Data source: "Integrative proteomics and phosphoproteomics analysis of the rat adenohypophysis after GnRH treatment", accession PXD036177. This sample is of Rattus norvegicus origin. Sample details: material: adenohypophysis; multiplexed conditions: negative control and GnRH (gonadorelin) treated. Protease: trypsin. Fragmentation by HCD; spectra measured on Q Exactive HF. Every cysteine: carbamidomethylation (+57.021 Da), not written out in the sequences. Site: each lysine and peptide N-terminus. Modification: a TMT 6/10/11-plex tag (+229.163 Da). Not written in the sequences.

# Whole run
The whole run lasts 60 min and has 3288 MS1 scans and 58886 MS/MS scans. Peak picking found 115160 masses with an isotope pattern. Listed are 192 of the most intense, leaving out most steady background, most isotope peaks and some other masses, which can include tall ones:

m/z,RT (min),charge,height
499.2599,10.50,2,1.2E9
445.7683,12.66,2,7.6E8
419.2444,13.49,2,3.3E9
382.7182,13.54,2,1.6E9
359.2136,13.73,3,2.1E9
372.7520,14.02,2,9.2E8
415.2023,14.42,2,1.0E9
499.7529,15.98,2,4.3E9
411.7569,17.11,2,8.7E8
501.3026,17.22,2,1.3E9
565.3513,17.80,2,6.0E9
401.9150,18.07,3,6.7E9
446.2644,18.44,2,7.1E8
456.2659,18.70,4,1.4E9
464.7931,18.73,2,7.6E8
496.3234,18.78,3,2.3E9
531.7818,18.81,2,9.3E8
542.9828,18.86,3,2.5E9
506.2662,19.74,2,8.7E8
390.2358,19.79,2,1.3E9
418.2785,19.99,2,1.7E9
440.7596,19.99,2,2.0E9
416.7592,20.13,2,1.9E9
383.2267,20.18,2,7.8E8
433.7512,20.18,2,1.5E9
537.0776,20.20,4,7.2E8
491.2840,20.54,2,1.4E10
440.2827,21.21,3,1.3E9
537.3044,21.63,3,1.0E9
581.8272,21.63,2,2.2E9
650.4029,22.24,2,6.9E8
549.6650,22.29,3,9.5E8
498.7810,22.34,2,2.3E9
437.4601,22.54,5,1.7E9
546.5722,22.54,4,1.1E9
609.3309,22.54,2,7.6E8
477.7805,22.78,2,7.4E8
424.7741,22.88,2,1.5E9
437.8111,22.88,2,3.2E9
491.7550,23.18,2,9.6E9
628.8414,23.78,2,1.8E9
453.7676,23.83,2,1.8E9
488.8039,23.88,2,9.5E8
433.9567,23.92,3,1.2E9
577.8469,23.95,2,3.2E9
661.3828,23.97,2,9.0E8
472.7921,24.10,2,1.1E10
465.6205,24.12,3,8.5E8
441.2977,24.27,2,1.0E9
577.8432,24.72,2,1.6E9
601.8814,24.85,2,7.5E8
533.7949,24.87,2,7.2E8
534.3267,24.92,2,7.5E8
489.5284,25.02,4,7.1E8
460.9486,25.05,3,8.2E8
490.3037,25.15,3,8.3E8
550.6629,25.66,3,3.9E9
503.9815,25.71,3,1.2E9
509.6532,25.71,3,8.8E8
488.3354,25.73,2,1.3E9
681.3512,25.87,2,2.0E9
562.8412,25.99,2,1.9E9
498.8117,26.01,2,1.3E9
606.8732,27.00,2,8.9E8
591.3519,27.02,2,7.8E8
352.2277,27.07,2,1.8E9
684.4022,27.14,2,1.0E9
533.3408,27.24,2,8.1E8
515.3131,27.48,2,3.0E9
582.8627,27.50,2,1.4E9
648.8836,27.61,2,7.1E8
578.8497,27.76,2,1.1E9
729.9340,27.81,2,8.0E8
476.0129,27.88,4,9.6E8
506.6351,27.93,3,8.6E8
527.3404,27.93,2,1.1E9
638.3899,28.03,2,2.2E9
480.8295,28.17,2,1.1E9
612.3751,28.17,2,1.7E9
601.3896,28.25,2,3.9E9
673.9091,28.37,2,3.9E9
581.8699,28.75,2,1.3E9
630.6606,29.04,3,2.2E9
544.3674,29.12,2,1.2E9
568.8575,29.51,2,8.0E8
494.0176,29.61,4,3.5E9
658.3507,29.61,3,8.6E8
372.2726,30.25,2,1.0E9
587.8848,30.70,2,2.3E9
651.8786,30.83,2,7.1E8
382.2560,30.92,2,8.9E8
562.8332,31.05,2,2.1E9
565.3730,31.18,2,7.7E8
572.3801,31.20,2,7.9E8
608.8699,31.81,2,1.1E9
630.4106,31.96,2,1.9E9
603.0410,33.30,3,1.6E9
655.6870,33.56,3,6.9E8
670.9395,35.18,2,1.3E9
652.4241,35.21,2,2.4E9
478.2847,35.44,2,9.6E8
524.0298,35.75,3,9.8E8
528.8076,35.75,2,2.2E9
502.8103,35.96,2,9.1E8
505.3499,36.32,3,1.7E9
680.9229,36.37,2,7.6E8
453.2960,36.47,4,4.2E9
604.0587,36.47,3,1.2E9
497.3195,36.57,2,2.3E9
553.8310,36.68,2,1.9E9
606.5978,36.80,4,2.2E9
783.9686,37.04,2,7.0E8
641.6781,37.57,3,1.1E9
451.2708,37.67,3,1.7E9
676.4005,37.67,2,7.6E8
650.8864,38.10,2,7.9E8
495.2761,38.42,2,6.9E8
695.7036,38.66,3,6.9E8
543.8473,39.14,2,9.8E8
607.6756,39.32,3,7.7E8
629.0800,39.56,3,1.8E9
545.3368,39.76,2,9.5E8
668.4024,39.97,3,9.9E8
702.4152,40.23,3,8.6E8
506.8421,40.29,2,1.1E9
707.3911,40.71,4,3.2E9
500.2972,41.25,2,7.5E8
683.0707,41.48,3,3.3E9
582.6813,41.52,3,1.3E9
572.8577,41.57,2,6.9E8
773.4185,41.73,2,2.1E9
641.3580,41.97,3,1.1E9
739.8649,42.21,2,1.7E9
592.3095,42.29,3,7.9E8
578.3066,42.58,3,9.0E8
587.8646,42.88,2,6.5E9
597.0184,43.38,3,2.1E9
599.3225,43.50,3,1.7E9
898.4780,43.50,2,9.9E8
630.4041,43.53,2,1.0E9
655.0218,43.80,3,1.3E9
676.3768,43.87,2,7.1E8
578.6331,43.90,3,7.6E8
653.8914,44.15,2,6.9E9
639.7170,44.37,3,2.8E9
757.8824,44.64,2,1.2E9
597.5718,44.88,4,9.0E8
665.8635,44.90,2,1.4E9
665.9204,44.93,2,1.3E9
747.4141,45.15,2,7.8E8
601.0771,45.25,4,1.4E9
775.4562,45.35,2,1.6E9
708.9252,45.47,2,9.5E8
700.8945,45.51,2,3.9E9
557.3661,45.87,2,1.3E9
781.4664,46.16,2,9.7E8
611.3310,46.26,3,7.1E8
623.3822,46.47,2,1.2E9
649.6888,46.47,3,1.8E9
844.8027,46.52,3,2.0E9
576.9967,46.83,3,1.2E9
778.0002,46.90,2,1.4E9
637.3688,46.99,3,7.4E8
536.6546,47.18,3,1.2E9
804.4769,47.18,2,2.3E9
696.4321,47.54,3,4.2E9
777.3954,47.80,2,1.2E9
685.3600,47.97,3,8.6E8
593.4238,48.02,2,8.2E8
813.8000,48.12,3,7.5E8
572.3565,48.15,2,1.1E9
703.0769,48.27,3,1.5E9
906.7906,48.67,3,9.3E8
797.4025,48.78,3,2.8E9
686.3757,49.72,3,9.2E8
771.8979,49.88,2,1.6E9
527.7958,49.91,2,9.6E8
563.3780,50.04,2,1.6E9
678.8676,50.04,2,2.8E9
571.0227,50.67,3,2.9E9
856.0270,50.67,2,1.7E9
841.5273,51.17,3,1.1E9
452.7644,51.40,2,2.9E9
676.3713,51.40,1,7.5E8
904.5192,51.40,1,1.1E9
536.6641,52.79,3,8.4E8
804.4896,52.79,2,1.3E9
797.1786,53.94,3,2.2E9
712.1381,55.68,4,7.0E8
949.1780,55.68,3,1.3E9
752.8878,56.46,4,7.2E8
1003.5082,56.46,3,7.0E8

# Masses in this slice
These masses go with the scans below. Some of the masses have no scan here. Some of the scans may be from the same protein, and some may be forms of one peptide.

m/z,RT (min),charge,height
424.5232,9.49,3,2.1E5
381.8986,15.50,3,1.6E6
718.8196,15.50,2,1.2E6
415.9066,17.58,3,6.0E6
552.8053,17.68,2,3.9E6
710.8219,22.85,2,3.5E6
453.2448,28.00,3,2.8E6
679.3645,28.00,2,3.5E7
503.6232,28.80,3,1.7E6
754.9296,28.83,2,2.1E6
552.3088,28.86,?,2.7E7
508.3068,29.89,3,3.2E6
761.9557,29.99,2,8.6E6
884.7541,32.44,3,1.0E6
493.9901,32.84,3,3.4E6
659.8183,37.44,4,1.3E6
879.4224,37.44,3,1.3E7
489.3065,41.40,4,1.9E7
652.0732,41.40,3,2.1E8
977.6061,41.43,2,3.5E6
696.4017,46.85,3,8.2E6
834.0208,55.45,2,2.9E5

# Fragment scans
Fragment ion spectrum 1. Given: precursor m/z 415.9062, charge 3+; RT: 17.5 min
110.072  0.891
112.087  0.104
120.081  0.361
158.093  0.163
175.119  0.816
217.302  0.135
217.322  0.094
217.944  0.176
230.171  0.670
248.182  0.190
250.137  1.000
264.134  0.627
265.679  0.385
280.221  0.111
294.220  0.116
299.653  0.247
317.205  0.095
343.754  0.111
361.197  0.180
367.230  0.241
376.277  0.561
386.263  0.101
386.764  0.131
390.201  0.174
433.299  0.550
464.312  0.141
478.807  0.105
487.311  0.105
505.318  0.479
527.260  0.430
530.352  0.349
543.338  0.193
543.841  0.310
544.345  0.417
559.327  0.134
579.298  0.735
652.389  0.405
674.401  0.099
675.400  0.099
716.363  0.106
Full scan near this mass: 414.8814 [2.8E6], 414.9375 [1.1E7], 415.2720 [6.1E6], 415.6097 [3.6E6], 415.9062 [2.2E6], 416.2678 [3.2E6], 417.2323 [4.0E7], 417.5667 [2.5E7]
Best hit: SFDHPGK (confidence 95%)
From: 4'-phosphopantetheine phosphatase (Pank4, Q923S8)
Explained peaks:
m/z 110.072: imm(H)
m/z 579.298: b_3
m/z 230.171: intact tag
m/z 376.277: y_1
m/z 433.299: y_2
m/z 265.679: y_3 2+
m/z 120.081: imm(F)
m/z 530.352: y_3
m/z 716.363: b_4
m/z 317.205: b_1

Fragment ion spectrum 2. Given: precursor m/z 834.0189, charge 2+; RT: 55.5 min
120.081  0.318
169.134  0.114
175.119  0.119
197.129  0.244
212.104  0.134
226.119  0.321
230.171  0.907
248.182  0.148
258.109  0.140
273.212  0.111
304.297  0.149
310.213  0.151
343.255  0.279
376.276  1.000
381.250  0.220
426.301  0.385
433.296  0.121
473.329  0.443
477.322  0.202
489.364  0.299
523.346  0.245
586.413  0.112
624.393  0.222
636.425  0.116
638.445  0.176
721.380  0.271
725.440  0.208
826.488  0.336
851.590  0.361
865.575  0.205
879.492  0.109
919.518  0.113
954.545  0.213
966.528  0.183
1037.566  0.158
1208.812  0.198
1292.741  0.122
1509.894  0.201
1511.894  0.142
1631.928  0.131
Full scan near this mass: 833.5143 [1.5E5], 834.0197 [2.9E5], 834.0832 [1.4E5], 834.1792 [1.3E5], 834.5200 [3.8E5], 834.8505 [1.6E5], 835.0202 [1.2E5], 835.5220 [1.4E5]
Best hit: LGGQLFSVIFK (confidence 90%)
From: 4'-phosphopantetheine phosphatase (Pank4, Q923S8)
Explained peaks:
m/z 376.276: y_1
m/z 230.171: intact tag
m/z 120.081: imm(F)
m/z 343.255: b_1
m/z 523.346: y_2
m/z 636.425: y_3

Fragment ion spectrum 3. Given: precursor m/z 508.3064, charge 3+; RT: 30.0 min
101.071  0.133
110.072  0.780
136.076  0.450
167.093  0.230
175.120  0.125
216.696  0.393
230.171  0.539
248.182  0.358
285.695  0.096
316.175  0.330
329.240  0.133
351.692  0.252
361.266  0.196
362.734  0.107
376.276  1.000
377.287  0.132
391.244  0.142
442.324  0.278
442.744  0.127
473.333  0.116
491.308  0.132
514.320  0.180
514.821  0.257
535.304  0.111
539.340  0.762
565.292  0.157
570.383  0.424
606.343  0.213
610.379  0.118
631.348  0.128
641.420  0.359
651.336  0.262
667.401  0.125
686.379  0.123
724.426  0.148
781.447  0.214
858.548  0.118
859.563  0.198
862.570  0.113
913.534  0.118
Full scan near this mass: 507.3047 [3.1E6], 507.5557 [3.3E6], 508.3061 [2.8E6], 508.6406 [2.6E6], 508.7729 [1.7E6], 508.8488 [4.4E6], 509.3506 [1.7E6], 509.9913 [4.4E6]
Best hit: VIQATGGGAYK (confidence 99%)
From: 4'-phosphopantetheine phosphatase (Pank4, Q923S8)
Explained peaks:
m/z 376.276: y_1
m/z 539.340: y_2
m/z 230.171: intact tag
m/z 136.076: imm(Y)
m/z 570.383: b_3
m/z 641.420: b_4
m/z 442.324: b_2
m/z 781.447: y_6
m/z 724.426: y_5
m/z 329.240: b_1
m/z 101.071: imm(Q)
m/z 667.401: y_4
m/z 913.534: b_8
m/z 610.379: y_3

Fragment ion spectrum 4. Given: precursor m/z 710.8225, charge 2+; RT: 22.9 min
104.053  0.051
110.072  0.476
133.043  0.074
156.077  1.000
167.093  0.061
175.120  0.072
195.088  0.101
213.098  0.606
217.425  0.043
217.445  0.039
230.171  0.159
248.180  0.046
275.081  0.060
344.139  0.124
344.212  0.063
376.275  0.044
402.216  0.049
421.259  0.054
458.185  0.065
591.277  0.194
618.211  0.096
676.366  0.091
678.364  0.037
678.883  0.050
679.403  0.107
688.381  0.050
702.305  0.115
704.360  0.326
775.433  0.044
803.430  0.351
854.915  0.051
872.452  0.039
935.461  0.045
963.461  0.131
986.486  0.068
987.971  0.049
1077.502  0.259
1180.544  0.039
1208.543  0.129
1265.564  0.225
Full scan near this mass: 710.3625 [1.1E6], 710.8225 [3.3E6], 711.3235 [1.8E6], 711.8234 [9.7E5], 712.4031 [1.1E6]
Best hit: NSCIVCNMGH (confidence 99%)
From: S-adenosylhomocysteine hydrolase-like protein 1 (Ahcyl1, B5DFN2)
Explained peaks:
m/z 156.077: y_1
m/z 213.098: y_2
m/z 110.072: imm(H)
m/z 803.430: b_5
m/z 704.360: b_4
m/z 1077.502: b_7
m/z 1265.564: b_9
m/z 591.277: b_3
m/z 230.171: intact tag
m/z 963.461: b_6
m/z 1208.543: b_8
m/z 344.139: y_3
m/z 702.305: precursor-NH3 2+
m/z 195.088: y_2-H2O
m/z 618.211: y_5
m/z 676.366: a_4
m/z 133.043: imm(C(cam))
m/z 458.185: y_4
m/z 344.212: b_1
m/z 275.081: int(CN)
m/z 104.053: imm(M)
m/z 935.461: a_6
m/z 775.433: a_5
m/z 1180.544: a_8

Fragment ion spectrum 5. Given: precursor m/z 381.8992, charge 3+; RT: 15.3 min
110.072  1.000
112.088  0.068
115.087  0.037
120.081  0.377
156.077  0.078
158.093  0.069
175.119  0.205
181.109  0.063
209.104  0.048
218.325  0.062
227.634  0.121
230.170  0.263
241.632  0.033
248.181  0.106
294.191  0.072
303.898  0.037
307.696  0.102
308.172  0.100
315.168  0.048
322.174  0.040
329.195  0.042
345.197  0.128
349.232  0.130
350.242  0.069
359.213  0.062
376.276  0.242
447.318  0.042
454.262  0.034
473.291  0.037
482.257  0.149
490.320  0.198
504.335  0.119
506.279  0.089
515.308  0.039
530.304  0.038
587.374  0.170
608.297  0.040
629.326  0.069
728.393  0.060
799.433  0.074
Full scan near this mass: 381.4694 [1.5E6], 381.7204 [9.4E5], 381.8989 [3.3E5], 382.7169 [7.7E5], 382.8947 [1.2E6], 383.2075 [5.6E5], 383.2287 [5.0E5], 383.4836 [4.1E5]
Best hit: EVRGALNR (confidence 55%); or RLDGALNR (confidence 10%); or anything else (confidence 35%)
The fragments do not clearly separate these candidates.
From: Olfactory receptor (Or12d2c, F6PUI1), if the peptide is right
Explained peaks, assuming the first:
m/z 230.170: intact tag
m/z 175.119: y_1
m/z 307.696: b_3 2+
m/z 158.093: y_1-NH3
m/z 112.088: imm(R-NH3)
m/z 359.213: b_1
m/z 530.304: y_5
Probably co-isolated: DHFVAHPNK, charge 4, m/z 381.47; its peaks: y_1 376.276, b_2 482.257, y_2 490.320, y_3 587.374, b_3 629.326, b_4 728.393, b_5 799.433

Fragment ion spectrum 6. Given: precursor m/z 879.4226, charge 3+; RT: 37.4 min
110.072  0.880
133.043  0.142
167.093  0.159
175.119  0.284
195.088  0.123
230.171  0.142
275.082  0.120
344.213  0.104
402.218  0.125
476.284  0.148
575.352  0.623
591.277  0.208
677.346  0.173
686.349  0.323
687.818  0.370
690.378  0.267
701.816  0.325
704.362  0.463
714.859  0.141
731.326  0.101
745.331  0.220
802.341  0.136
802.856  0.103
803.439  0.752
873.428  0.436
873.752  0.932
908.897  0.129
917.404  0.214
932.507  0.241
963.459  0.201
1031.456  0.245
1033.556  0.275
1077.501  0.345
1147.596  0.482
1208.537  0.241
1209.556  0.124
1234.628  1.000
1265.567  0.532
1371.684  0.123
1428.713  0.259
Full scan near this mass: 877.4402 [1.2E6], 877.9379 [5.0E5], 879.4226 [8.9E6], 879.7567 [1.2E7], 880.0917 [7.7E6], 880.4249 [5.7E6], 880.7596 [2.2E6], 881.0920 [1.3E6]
Relative to scan 4, the neutral mass is about 1215.62 Da heavier. Shared peaks include that scan's b_1, b_3, b_4, b_6, b_7, b_8 and b_9. Shifted by that mass: that scan's y_1 to 1371.684 (y_12 here), y_2 to 1428.713 (y_13 here).
Best hit: NSCIVCNMGHSNTEIDVTSLR (confidence 99%)
From: S-adenosylhomocysteine hydrolase-like protein 1 (Ahcyl1, B5DFN2)
Explained peaks:
m/z 1234.628: y_11
m/z 873.752: precursor-NH3 3+
m/z 110.072: imm(H)
m/z 575.352: y_5
m/z 1265.567: b_9
m/z 1147.596: y_10
m/z 704.362: b_4
m/z 1077.501: b_7
m/z 701.816: b_10 2+
m/z 686.349: y_12 2+
m/z 175.119: y_1
m/z 1033.556: y_9
m/z 690.378: y_6
m/z 1428.713: y_13
m/z 1031.456: b_16 2+
m/z 1208.537: b_8
m/z 932.507: y_8
m/z 745.331: b_11 2+
m/z 917.404: b_14 2+
m/z 591.277: b_3
m/z 963.459: b_6
m/z 677.346: y_12-H2O 2+
m/z 167.093: int(GH-CO)
m/z 476.284: y_4
m/z 133.043: imm(C(cam))
m/z 230.171: intact tag
m/z 714.859: y_13 2+
m/z 195.088: int(GH)
m/z 1371.684: y_12
m/z 275.082: int(CN)
m/z 344.213: b_1

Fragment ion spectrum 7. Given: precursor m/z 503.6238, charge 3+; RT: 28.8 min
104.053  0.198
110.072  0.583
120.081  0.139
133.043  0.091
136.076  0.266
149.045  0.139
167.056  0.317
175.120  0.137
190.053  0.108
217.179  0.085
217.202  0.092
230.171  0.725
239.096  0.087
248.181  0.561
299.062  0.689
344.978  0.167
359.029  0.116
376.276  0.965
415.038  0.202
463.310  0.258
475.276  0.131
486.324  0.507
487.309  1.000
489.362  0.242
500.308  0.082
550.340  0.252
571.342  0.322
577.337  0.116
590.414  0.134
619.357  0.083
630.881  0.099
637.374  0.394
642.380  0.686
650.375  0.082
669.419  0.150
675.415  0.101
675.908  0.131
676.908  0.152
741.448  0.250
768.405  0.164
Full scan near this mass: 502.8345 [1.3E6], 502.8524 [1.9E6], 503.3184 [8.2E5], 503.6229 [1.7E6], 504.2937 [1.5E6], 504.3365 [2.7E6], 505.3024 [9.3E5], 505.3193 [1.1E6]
Best hit: GAAAAAVMSSSK (confidence 99%)
From: Sin3A associated protein 130 (Sap130, A0ABK0MAF5)
Explained peaks:
m/z 376.276: y_1
m/z 230.171: intact tag
m/z 642.380: b_6
m/z 637.374: y_4
m/z 571.342: b_5
m/z 463.310: y_2
m/z 550.340: y_3
m/z 741.448: b_7
m/z 104.053: imm(M)
m/z 619.357: y_4-H2O
m/z 500.308: b_4

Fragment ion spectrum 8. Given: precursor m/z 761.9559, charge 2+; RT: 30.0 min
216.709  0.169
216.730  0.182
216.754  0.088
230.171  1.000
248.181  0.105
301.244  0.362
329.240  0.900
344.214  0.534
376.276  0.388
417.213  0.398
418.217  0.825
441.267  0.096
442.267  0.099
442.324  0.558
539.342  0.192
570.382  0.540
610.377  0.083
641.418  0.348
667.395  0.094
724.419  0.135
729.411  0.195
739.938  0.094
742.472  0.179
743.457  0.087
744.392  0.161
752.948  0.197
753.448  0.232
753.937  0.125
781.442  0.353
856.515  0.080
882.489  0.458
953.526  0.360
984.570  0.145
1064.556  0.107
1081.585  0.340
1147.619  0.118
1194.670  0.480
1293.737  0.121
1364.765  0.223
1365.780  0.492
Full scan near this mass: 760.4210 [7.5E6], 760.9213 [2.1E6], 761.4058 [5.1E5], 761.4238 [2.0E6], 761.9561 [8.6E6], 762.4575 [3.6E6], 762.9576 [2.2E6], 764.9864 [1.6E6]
The same neutral mass as scan 3, at another charge and at about the same time. Recurring here: scan 3's b_3, b_4, y_1, y_2, y_3, y_4, y_5 and y_6.
Best hit: VIQATGGGAYK (confidence 99%)
From: 4'-phosphopantetheine phosphatase (Pank4, Q923S8)
Explained peaks:
m/z 230.171: intact tag
m/z 329.240: b_1
m/z 442.324: b_2
m/z 570.382: b_3
m/z 1194.670: y_10
m/z 882.489: y_7
m/z 376.276: y_1
m/z 301.244: a_1
m/z 953.526: y_8
m/z 781.442: y_6
m/z 641.418: b_4
m/z 1081.585: y_9
m/z 753.448: precursor-NH3 2+
m/z 752.948: precursor-H2O 2+
m/z 539.342: y_2
m/z 742.472: b_5
m/z 984.570: b_9
m/z 724.419: y_5
m/z 1064.556: y_9-NH3
m/z 667.395: y_4
m/z 610.377: y_3
m/z 856.515: b_7

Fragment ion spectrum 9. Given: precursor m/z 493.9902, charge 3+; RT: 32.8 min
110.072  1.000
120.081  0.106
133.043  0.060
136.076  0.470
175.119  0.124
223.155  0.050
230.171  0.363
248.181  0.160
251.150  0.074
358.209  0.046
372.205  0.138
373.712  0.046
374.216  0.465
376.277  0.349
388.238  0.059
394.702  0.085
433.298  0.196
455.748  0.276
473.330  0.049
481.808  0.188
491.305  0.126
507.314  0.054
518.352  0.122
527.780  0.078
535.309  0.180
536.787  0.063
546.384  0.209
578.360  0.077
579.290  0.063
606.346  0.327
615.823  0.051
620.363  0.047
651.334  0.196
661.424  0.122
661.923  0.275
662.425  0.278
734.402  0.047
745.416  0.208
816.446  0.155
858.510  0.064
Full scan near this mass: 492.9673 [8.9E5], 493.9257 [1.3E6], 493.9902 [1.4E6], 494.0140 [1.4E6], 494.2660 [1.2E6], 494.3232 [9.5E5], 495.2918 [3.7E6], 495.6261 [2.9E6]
Best hit: KFLDAAK (confidence 90%)
From: Regulator of MON1-CCZ1 complex (Rmc1, Q5PPI8)
Explained peaks:
m/z 230.171: intact tag
m/z 376.277: y_1
m/z 481.808: b_4 2+
m/z 518.352: y_3
m/z 120.081: imm(F)

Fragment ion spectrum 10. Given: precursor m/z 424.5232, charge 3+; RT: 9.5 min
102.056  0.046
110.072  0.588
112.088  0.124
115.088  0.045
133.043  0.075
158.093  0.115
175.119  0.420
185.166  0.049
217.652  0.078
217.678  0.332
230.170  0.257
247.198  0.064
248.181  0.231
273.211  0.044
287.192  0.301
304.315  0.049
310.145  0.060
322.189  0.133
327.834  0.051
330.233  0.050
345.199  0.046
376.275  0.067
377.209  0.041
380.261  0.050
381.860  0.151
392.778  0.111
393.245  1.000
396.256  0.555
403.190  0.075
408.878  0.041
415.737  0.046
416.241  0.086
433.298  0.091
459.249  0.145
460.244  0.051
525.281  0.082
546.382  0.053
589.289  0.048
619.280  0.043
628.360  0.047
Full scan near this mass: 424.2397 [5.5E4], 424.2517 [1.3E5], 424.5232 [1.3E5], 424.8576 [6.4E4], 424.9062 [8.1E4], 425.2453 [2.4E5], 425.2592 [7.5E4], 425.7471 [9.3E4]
Best hit: M[Oxidation]M[Oxidation]ECHFR (confidence 99%)
From: Mitochondrial tRNA-specific 2-thiouridylase 1 (Trmu, B1WC37)
Explained peaks:
m/z 110.072: imm(H)
m/z 175.119: y_1
m/z 230.170: intact tag
m/z 459.249: y_3
m/z 322.189: y_2
m/z 112.088: imm(R-NH3)
m/z 158.093: y_1-NH3
m/z 133.043: imm(C(cam))
m/z 403.190: precursor-CH4SO 3+
m/z 310.145: y_4 2+
m/z 460.244: b_2-CH4SO
m/z 589.289: b_3-CH4SO
m/z 102.056: imm(E)
m/z 619.280: y_4
m/z 377.209: b_1

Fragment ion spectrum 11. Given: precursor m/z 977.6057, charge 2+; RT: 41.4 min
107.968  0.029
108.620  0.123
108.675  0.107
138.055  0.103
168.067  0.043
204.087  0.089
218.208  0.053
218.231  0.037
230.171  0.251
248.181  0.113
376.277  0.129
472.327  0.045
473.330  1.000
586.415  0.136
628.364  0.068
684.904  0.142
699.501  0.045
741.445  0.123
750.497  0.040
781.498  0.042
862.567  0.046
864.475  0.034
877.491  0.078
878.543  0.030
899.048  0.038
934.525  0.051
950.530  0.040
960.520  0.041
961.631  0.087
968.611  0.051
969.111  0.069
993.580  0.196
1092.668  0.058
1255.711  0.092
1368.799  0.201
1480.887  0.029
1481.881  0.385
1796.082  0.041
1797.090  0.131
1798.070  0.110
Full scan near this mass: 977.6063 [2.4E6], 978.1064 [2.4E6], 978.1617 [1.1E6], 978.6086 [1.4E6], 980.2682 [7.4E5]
Best hit: YKQDVYLLPK (confidence 99%)
From: S-adenosylhomocysteine hydrolase-like protein 1 (Ahcyl1, B5DFN2)
Explained peaks:
m/z 473.330: y_2
m/z 1481.881: b_8
m/z 230.171: intact tag
m/z 1368.799: b_7
m/z 993.580: b_4
m/z 684.904: b_7 2+
m/z 586.415: y_3
m/z 376.277: y_1
m/z 741.445: b_8 2+
m/z 1255.711: b_6
m/z 961.631: y_6
m/z 969.111: precursor-H2O 2+ 13C
m/z 628.364: b_6 2+
m/z 968.611: precursor-H2O 2+
m/z 862.567: y_5
m/z 699.501: y_4
m/z 781.498: y_9 2+
m/z 750.497: b_2
m/z 878.543: b_3

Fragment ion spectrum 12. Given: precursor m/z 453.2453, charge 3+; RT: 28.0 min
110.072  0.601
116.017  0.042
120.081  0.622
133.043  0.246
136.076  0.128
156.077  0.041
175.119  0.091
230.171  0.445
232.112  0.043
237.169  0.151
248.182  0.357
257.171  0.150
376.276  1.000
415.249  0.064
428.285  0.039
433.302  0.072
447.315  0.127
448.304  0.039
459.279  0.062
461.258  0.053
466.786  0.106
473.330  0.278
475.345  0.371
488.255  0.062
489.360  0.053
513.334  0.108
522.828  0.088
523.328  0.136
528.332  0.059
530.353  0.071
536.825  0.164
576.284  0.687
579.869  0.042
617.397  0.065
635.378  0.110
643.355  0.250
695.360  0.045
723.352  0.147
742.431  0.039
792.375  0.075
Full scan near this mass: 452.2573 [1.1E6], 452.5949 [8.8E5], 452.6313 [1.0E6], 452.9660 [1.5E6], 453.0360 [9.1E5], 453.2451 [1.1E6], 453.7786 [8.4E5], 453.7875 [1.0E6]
Best hit: GSSDFCVK (confidence 99%)
From: S-adenosylhomocysteine hydrolase-like protein 1 (Ahcyl1, B5DFN2) (or a close relative)
Explained peaks:
m/z 376.276: y_1
m/z 576.284: b_4
m/z 120.081: imm(F)
m/z 230.171: intact tag
m/z 475.345: y_2
m/z 133.043: imm(C(cam))
m/z 723.352: b_5
m/z 635.378: y_3
m/z 461.258: b_3
m/z 695.360: a_5

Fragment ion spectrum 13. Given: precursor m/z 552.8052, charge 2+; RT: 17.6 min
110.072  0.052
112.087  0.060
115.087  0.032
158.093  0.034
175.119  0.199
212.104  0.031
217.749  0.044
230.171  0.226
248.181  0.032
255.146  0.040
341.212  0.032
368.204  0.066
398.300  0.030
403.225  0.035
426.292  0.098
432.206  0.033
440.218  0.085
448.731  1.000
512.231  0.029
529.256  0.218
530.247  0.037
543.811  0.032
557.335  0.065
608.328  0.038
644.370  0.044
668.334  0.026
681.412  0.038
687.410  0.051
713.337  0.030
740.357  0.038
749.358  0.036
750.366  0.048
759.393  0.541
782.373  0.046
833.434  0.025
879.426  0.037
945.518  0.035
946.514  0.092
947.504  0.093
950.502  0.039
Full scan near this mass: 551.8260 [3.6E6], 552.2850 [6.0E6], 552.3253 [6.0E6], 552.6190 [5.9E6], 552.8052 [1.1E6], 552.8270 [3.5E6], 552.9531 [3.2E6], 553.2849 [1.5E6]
Best hit: SGFSPQPR (confidence 65%); or anything else (confidence 35%)
From: Growth factor receptor bound protein 10 (Grb10, A0A9M1XG80), if the peptide is right
Explained peaks:
m/z 230.171: intact tag
m/z 175.119: y_1
m/z 112.087: imm(R-NH3)
m/z 255.146: y_2-NH3
m/z 608.328: b_4
m/z 158.093: y_1-NH3
m/z 833.434: b_6

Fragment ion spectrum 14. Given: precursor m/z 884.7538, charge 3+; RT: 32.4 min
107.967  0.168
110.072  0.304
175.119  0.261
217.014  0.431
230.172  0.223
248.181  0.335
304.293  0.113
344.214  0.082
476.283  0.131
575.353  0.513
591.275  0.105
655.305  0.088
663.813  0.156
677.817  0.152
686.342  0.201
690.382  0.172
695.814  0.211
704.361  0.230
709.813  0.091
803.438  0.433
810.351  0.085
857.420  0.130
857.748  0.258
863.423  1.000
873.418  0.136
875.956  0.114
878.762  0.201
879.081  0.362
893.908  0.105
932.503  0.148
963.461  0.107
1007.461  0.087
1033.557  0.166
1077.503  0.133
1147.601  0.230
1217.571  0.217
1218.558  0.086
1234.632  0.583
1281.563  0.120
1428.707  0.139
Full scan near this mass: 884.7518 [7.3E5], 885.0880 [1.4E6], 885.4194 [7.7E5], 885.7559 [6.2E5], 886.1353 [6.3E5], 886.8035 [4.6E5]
Compared with scan 6, this peptide measures about 15.99 Da heavier. Recurring here: scan 6's y_5, y_6, y_8, y_9, y_10, y_11, y_12 2+ and y_13. Shifted by that mass, divided by the ion's charge: that scan's b_9 to 1281.563, b_10 2+ to 709.813.
Best hit: NSCIVCNM[Oxidation]GHSNTEIDVTSLR (confidence 99%)
From: S-adenosylhomocysteine hydrolase-like protein 1 (Ahcyl1, B5DFN2)
Explained peaks:
m/z 863.423: precursor-CH4SO 3+
m/z 1234.632: y_11
m/z 575.353: y_5
m/z 803.438: b_5
m/z 879.081: precursor-NH3 3+
m/z 110.072: imm(H)
m/z 175.119: y_1
m/z 704.361: b_4
m/z 1147.601: y_10
m/z 230.172: intact tag
m/z 686.342: y_12 2+
m/z 690.382: y_6
m/z 1033.557: y_9
m/z 932.503: y_8
m/z 1428.707: y_13
m/z 1077.503: b_7
m/z 476.283: y_4
m/z 1281.563: b_9
m/z 963.461: b_6
m/z 591.275: b_3
m/z 709.813: b_10 2+
m/z 810.351: b_12 2+
m/z 344.214: b_1

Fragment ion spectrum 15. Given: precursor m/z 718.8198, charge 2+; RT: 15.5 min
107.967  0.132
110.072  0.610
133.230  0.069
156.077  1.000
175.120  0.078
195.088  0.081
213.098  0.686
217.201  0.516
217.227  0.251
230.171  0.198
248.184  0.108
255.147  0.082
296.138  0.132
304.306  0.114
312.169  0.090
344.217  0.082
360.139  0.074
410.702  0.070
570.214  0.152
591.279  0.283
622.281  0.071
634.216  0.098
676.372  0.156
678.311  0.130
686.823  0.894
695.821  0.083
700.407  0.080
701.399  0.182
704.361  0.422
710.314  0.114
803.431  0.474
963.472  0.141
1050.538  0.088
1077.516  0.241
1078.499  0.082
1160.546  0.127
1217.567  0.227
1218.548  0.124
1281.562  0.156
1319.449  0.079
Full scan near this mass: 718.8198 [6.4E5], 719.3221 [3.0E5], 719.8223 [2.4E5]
Compared with scan 4, the neutral mass is about 15.99 Da heavier. Recurring here: that scan's b_1, b_3, b_4, b_5, b_6, b_7, y_1 and y_2. Moved by the same mass: scan 4's b_9 to 1281.562, y_3 to 360.139, y_5 to 634.216.
Best hit: NSCIVCNM[Oxidation]GH (confidence 99%)
From: S-adenosylhomocysteine hydrolase-like protein 1 (Ahcyl1, B5DFN2)
Explained peaks:
m/z 156.077: y_1
m/z 686.823: precursor-CH4SO 2+
m/z 213.098: y_2
m/z 110.072: imm(H)
m/z 803.431: b_5
m/z 704.361: b_4
m/z 591.279: b_3
m/z 1077.516: b_7
m/z 1217.567: b_9-CH4SO
m/z 230.171: intact tag
m/z 676.372: a_4
m/z 1281.562: b_9
m/z 570.214: y_5-CH4SO
m/z 963.472: b_6
m/z 296.138: y_3-CH4SO
m/z 1160.546: b_8-CH4SO
m/z 710.314: precursor-NH3 2+
m/z 634.216: y_5
m/z 344.217: b_1
m/z 195.088: y_2-H2O
m/z 360.139: y_3

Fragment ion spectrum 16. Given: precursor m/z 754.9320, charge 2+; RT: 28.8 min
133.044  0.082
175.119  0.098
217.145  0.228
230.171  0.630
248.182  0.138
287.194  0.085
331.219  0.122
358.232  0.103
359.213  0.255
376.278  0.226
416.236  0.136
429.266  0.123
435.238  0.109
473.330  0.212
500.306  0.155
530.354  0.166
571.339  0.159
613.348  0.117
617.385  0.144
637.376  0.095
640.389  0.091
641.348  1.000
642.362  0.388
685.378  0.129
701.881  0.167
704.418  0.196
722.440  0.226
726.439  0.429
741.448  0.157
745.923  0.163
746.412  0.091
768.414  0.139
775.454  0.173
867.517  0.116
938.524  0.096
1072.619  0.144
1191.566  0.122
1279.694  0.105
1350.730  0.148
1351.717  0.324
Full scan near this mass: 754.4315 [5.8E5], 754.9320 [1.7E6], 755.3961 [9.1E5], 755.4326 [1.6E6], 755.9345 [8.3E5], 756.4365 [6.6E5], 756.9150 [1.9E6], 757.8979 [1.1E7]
The same neutral mass as scan 7, at another charge and at about the same time. The peaks in common include scan 7's b_4, b_5, b_7, y_1 and y_4.
Best hit: GAAAAAVMSSSK (confidence 99%)
From: Sin3A associated protein 130 (Sap130, A0ABK0MAF5)
Explained peaks:
m/z 230.171: intact tag
m/z 376.278: y_1
m/z 745.923: precursor-H2O 2+
m/z 571.339: b_5
m/z 741.448: b_7
m/z 500.306: b_4
m/z 768.414: y_5
m/z 429.266: b_3
m/z 358.232: b_2
m/z 938.524: y_7
m/z 637.376: y_4
m/z 746.412: precursor-NH3 2+
m/z 287.194: b_1

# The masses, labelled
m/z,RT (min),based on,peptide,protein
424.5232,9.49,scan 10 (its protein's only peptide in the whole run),M[Oxidation]M[Oxidation]ECHFR,Trmu (rests on one peptide)
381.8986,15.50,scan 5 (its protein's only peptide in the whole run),EVRGALNR (uncertain),"Or12d2c, if the peptide is right (rests on one peptide)"
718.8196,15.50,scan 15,NSCIVCNM[Oxidation]GH,Ahcyl1
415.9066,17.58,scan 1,SFDHPGK,Pank4
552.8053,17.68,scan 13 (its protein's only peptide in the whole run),SGFSPQPR (uncertain),"Grb10, if the peptide is right (rests on one peptide)"
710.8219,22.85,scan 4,NSCIVCNMGH,Ahcyl1
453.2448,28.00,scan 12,GSSDFCVK,Ahcyl1 (or a close relative)
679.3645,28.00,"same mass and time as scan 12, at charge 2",GSSDFCVK,Ahcyl1 (or a close relative)
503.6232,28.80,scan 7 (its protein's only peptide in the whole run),GAAAAAVMSSSK,Sap130 (rests on one peptide)
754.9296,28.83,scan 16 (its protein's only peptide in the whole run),GAAAAAVMSSSK,Sap130 (rests on one peptide)
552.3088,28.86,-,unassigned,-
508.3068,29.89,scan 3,VIQATGGGAYK,Pank4
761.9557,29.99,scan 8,VIQATGGGAYK,Pank4
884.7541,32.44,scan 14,NSCIVCNM[Oxidation]GHSNTEIDVTSLR,Ahcyl1
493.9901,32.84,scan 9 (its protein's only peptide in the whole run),KFLDAAK,Rmc1 (rests on one peptide)
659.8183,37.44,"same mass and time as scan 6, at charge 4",NSCIVCNMGHSNTEIDVTSLR,Ahcyl1
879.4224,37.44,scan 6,NSCIVCNMGHSNTEIDVTSLR,Ahcyl1
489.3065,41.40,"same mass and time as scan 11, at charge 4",YKQDVYLLPK,Ahcyl1
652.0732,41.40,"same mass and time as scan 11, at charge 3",YKQDVYLLPK,Ahcyl1
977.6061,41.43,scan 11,YKQDVYLLPK,Ahcyl1
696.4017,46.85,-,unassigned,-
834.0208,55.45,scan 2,LGGQLFSVIFK,Pank4

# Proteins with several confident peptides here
- Scans 1, 2, 3 and 8: 3 peptides of 4'-phosphopantetheine phosphatase (Pank4, Q923S8). These scans cover residues 63-69, 119-129 and 757-767 of its 773 residues.
- Scans 4, 6, 11, 12, 14 and 15: 4 peptides of S-adenosylhomocysteine hydrolase-like protein 1 (Ahcyl1, B5DFN2). These scans cover residues 54-61, 343-363 and 430-439 of its 483 residues. 1 of the peptides could also come from a close relative.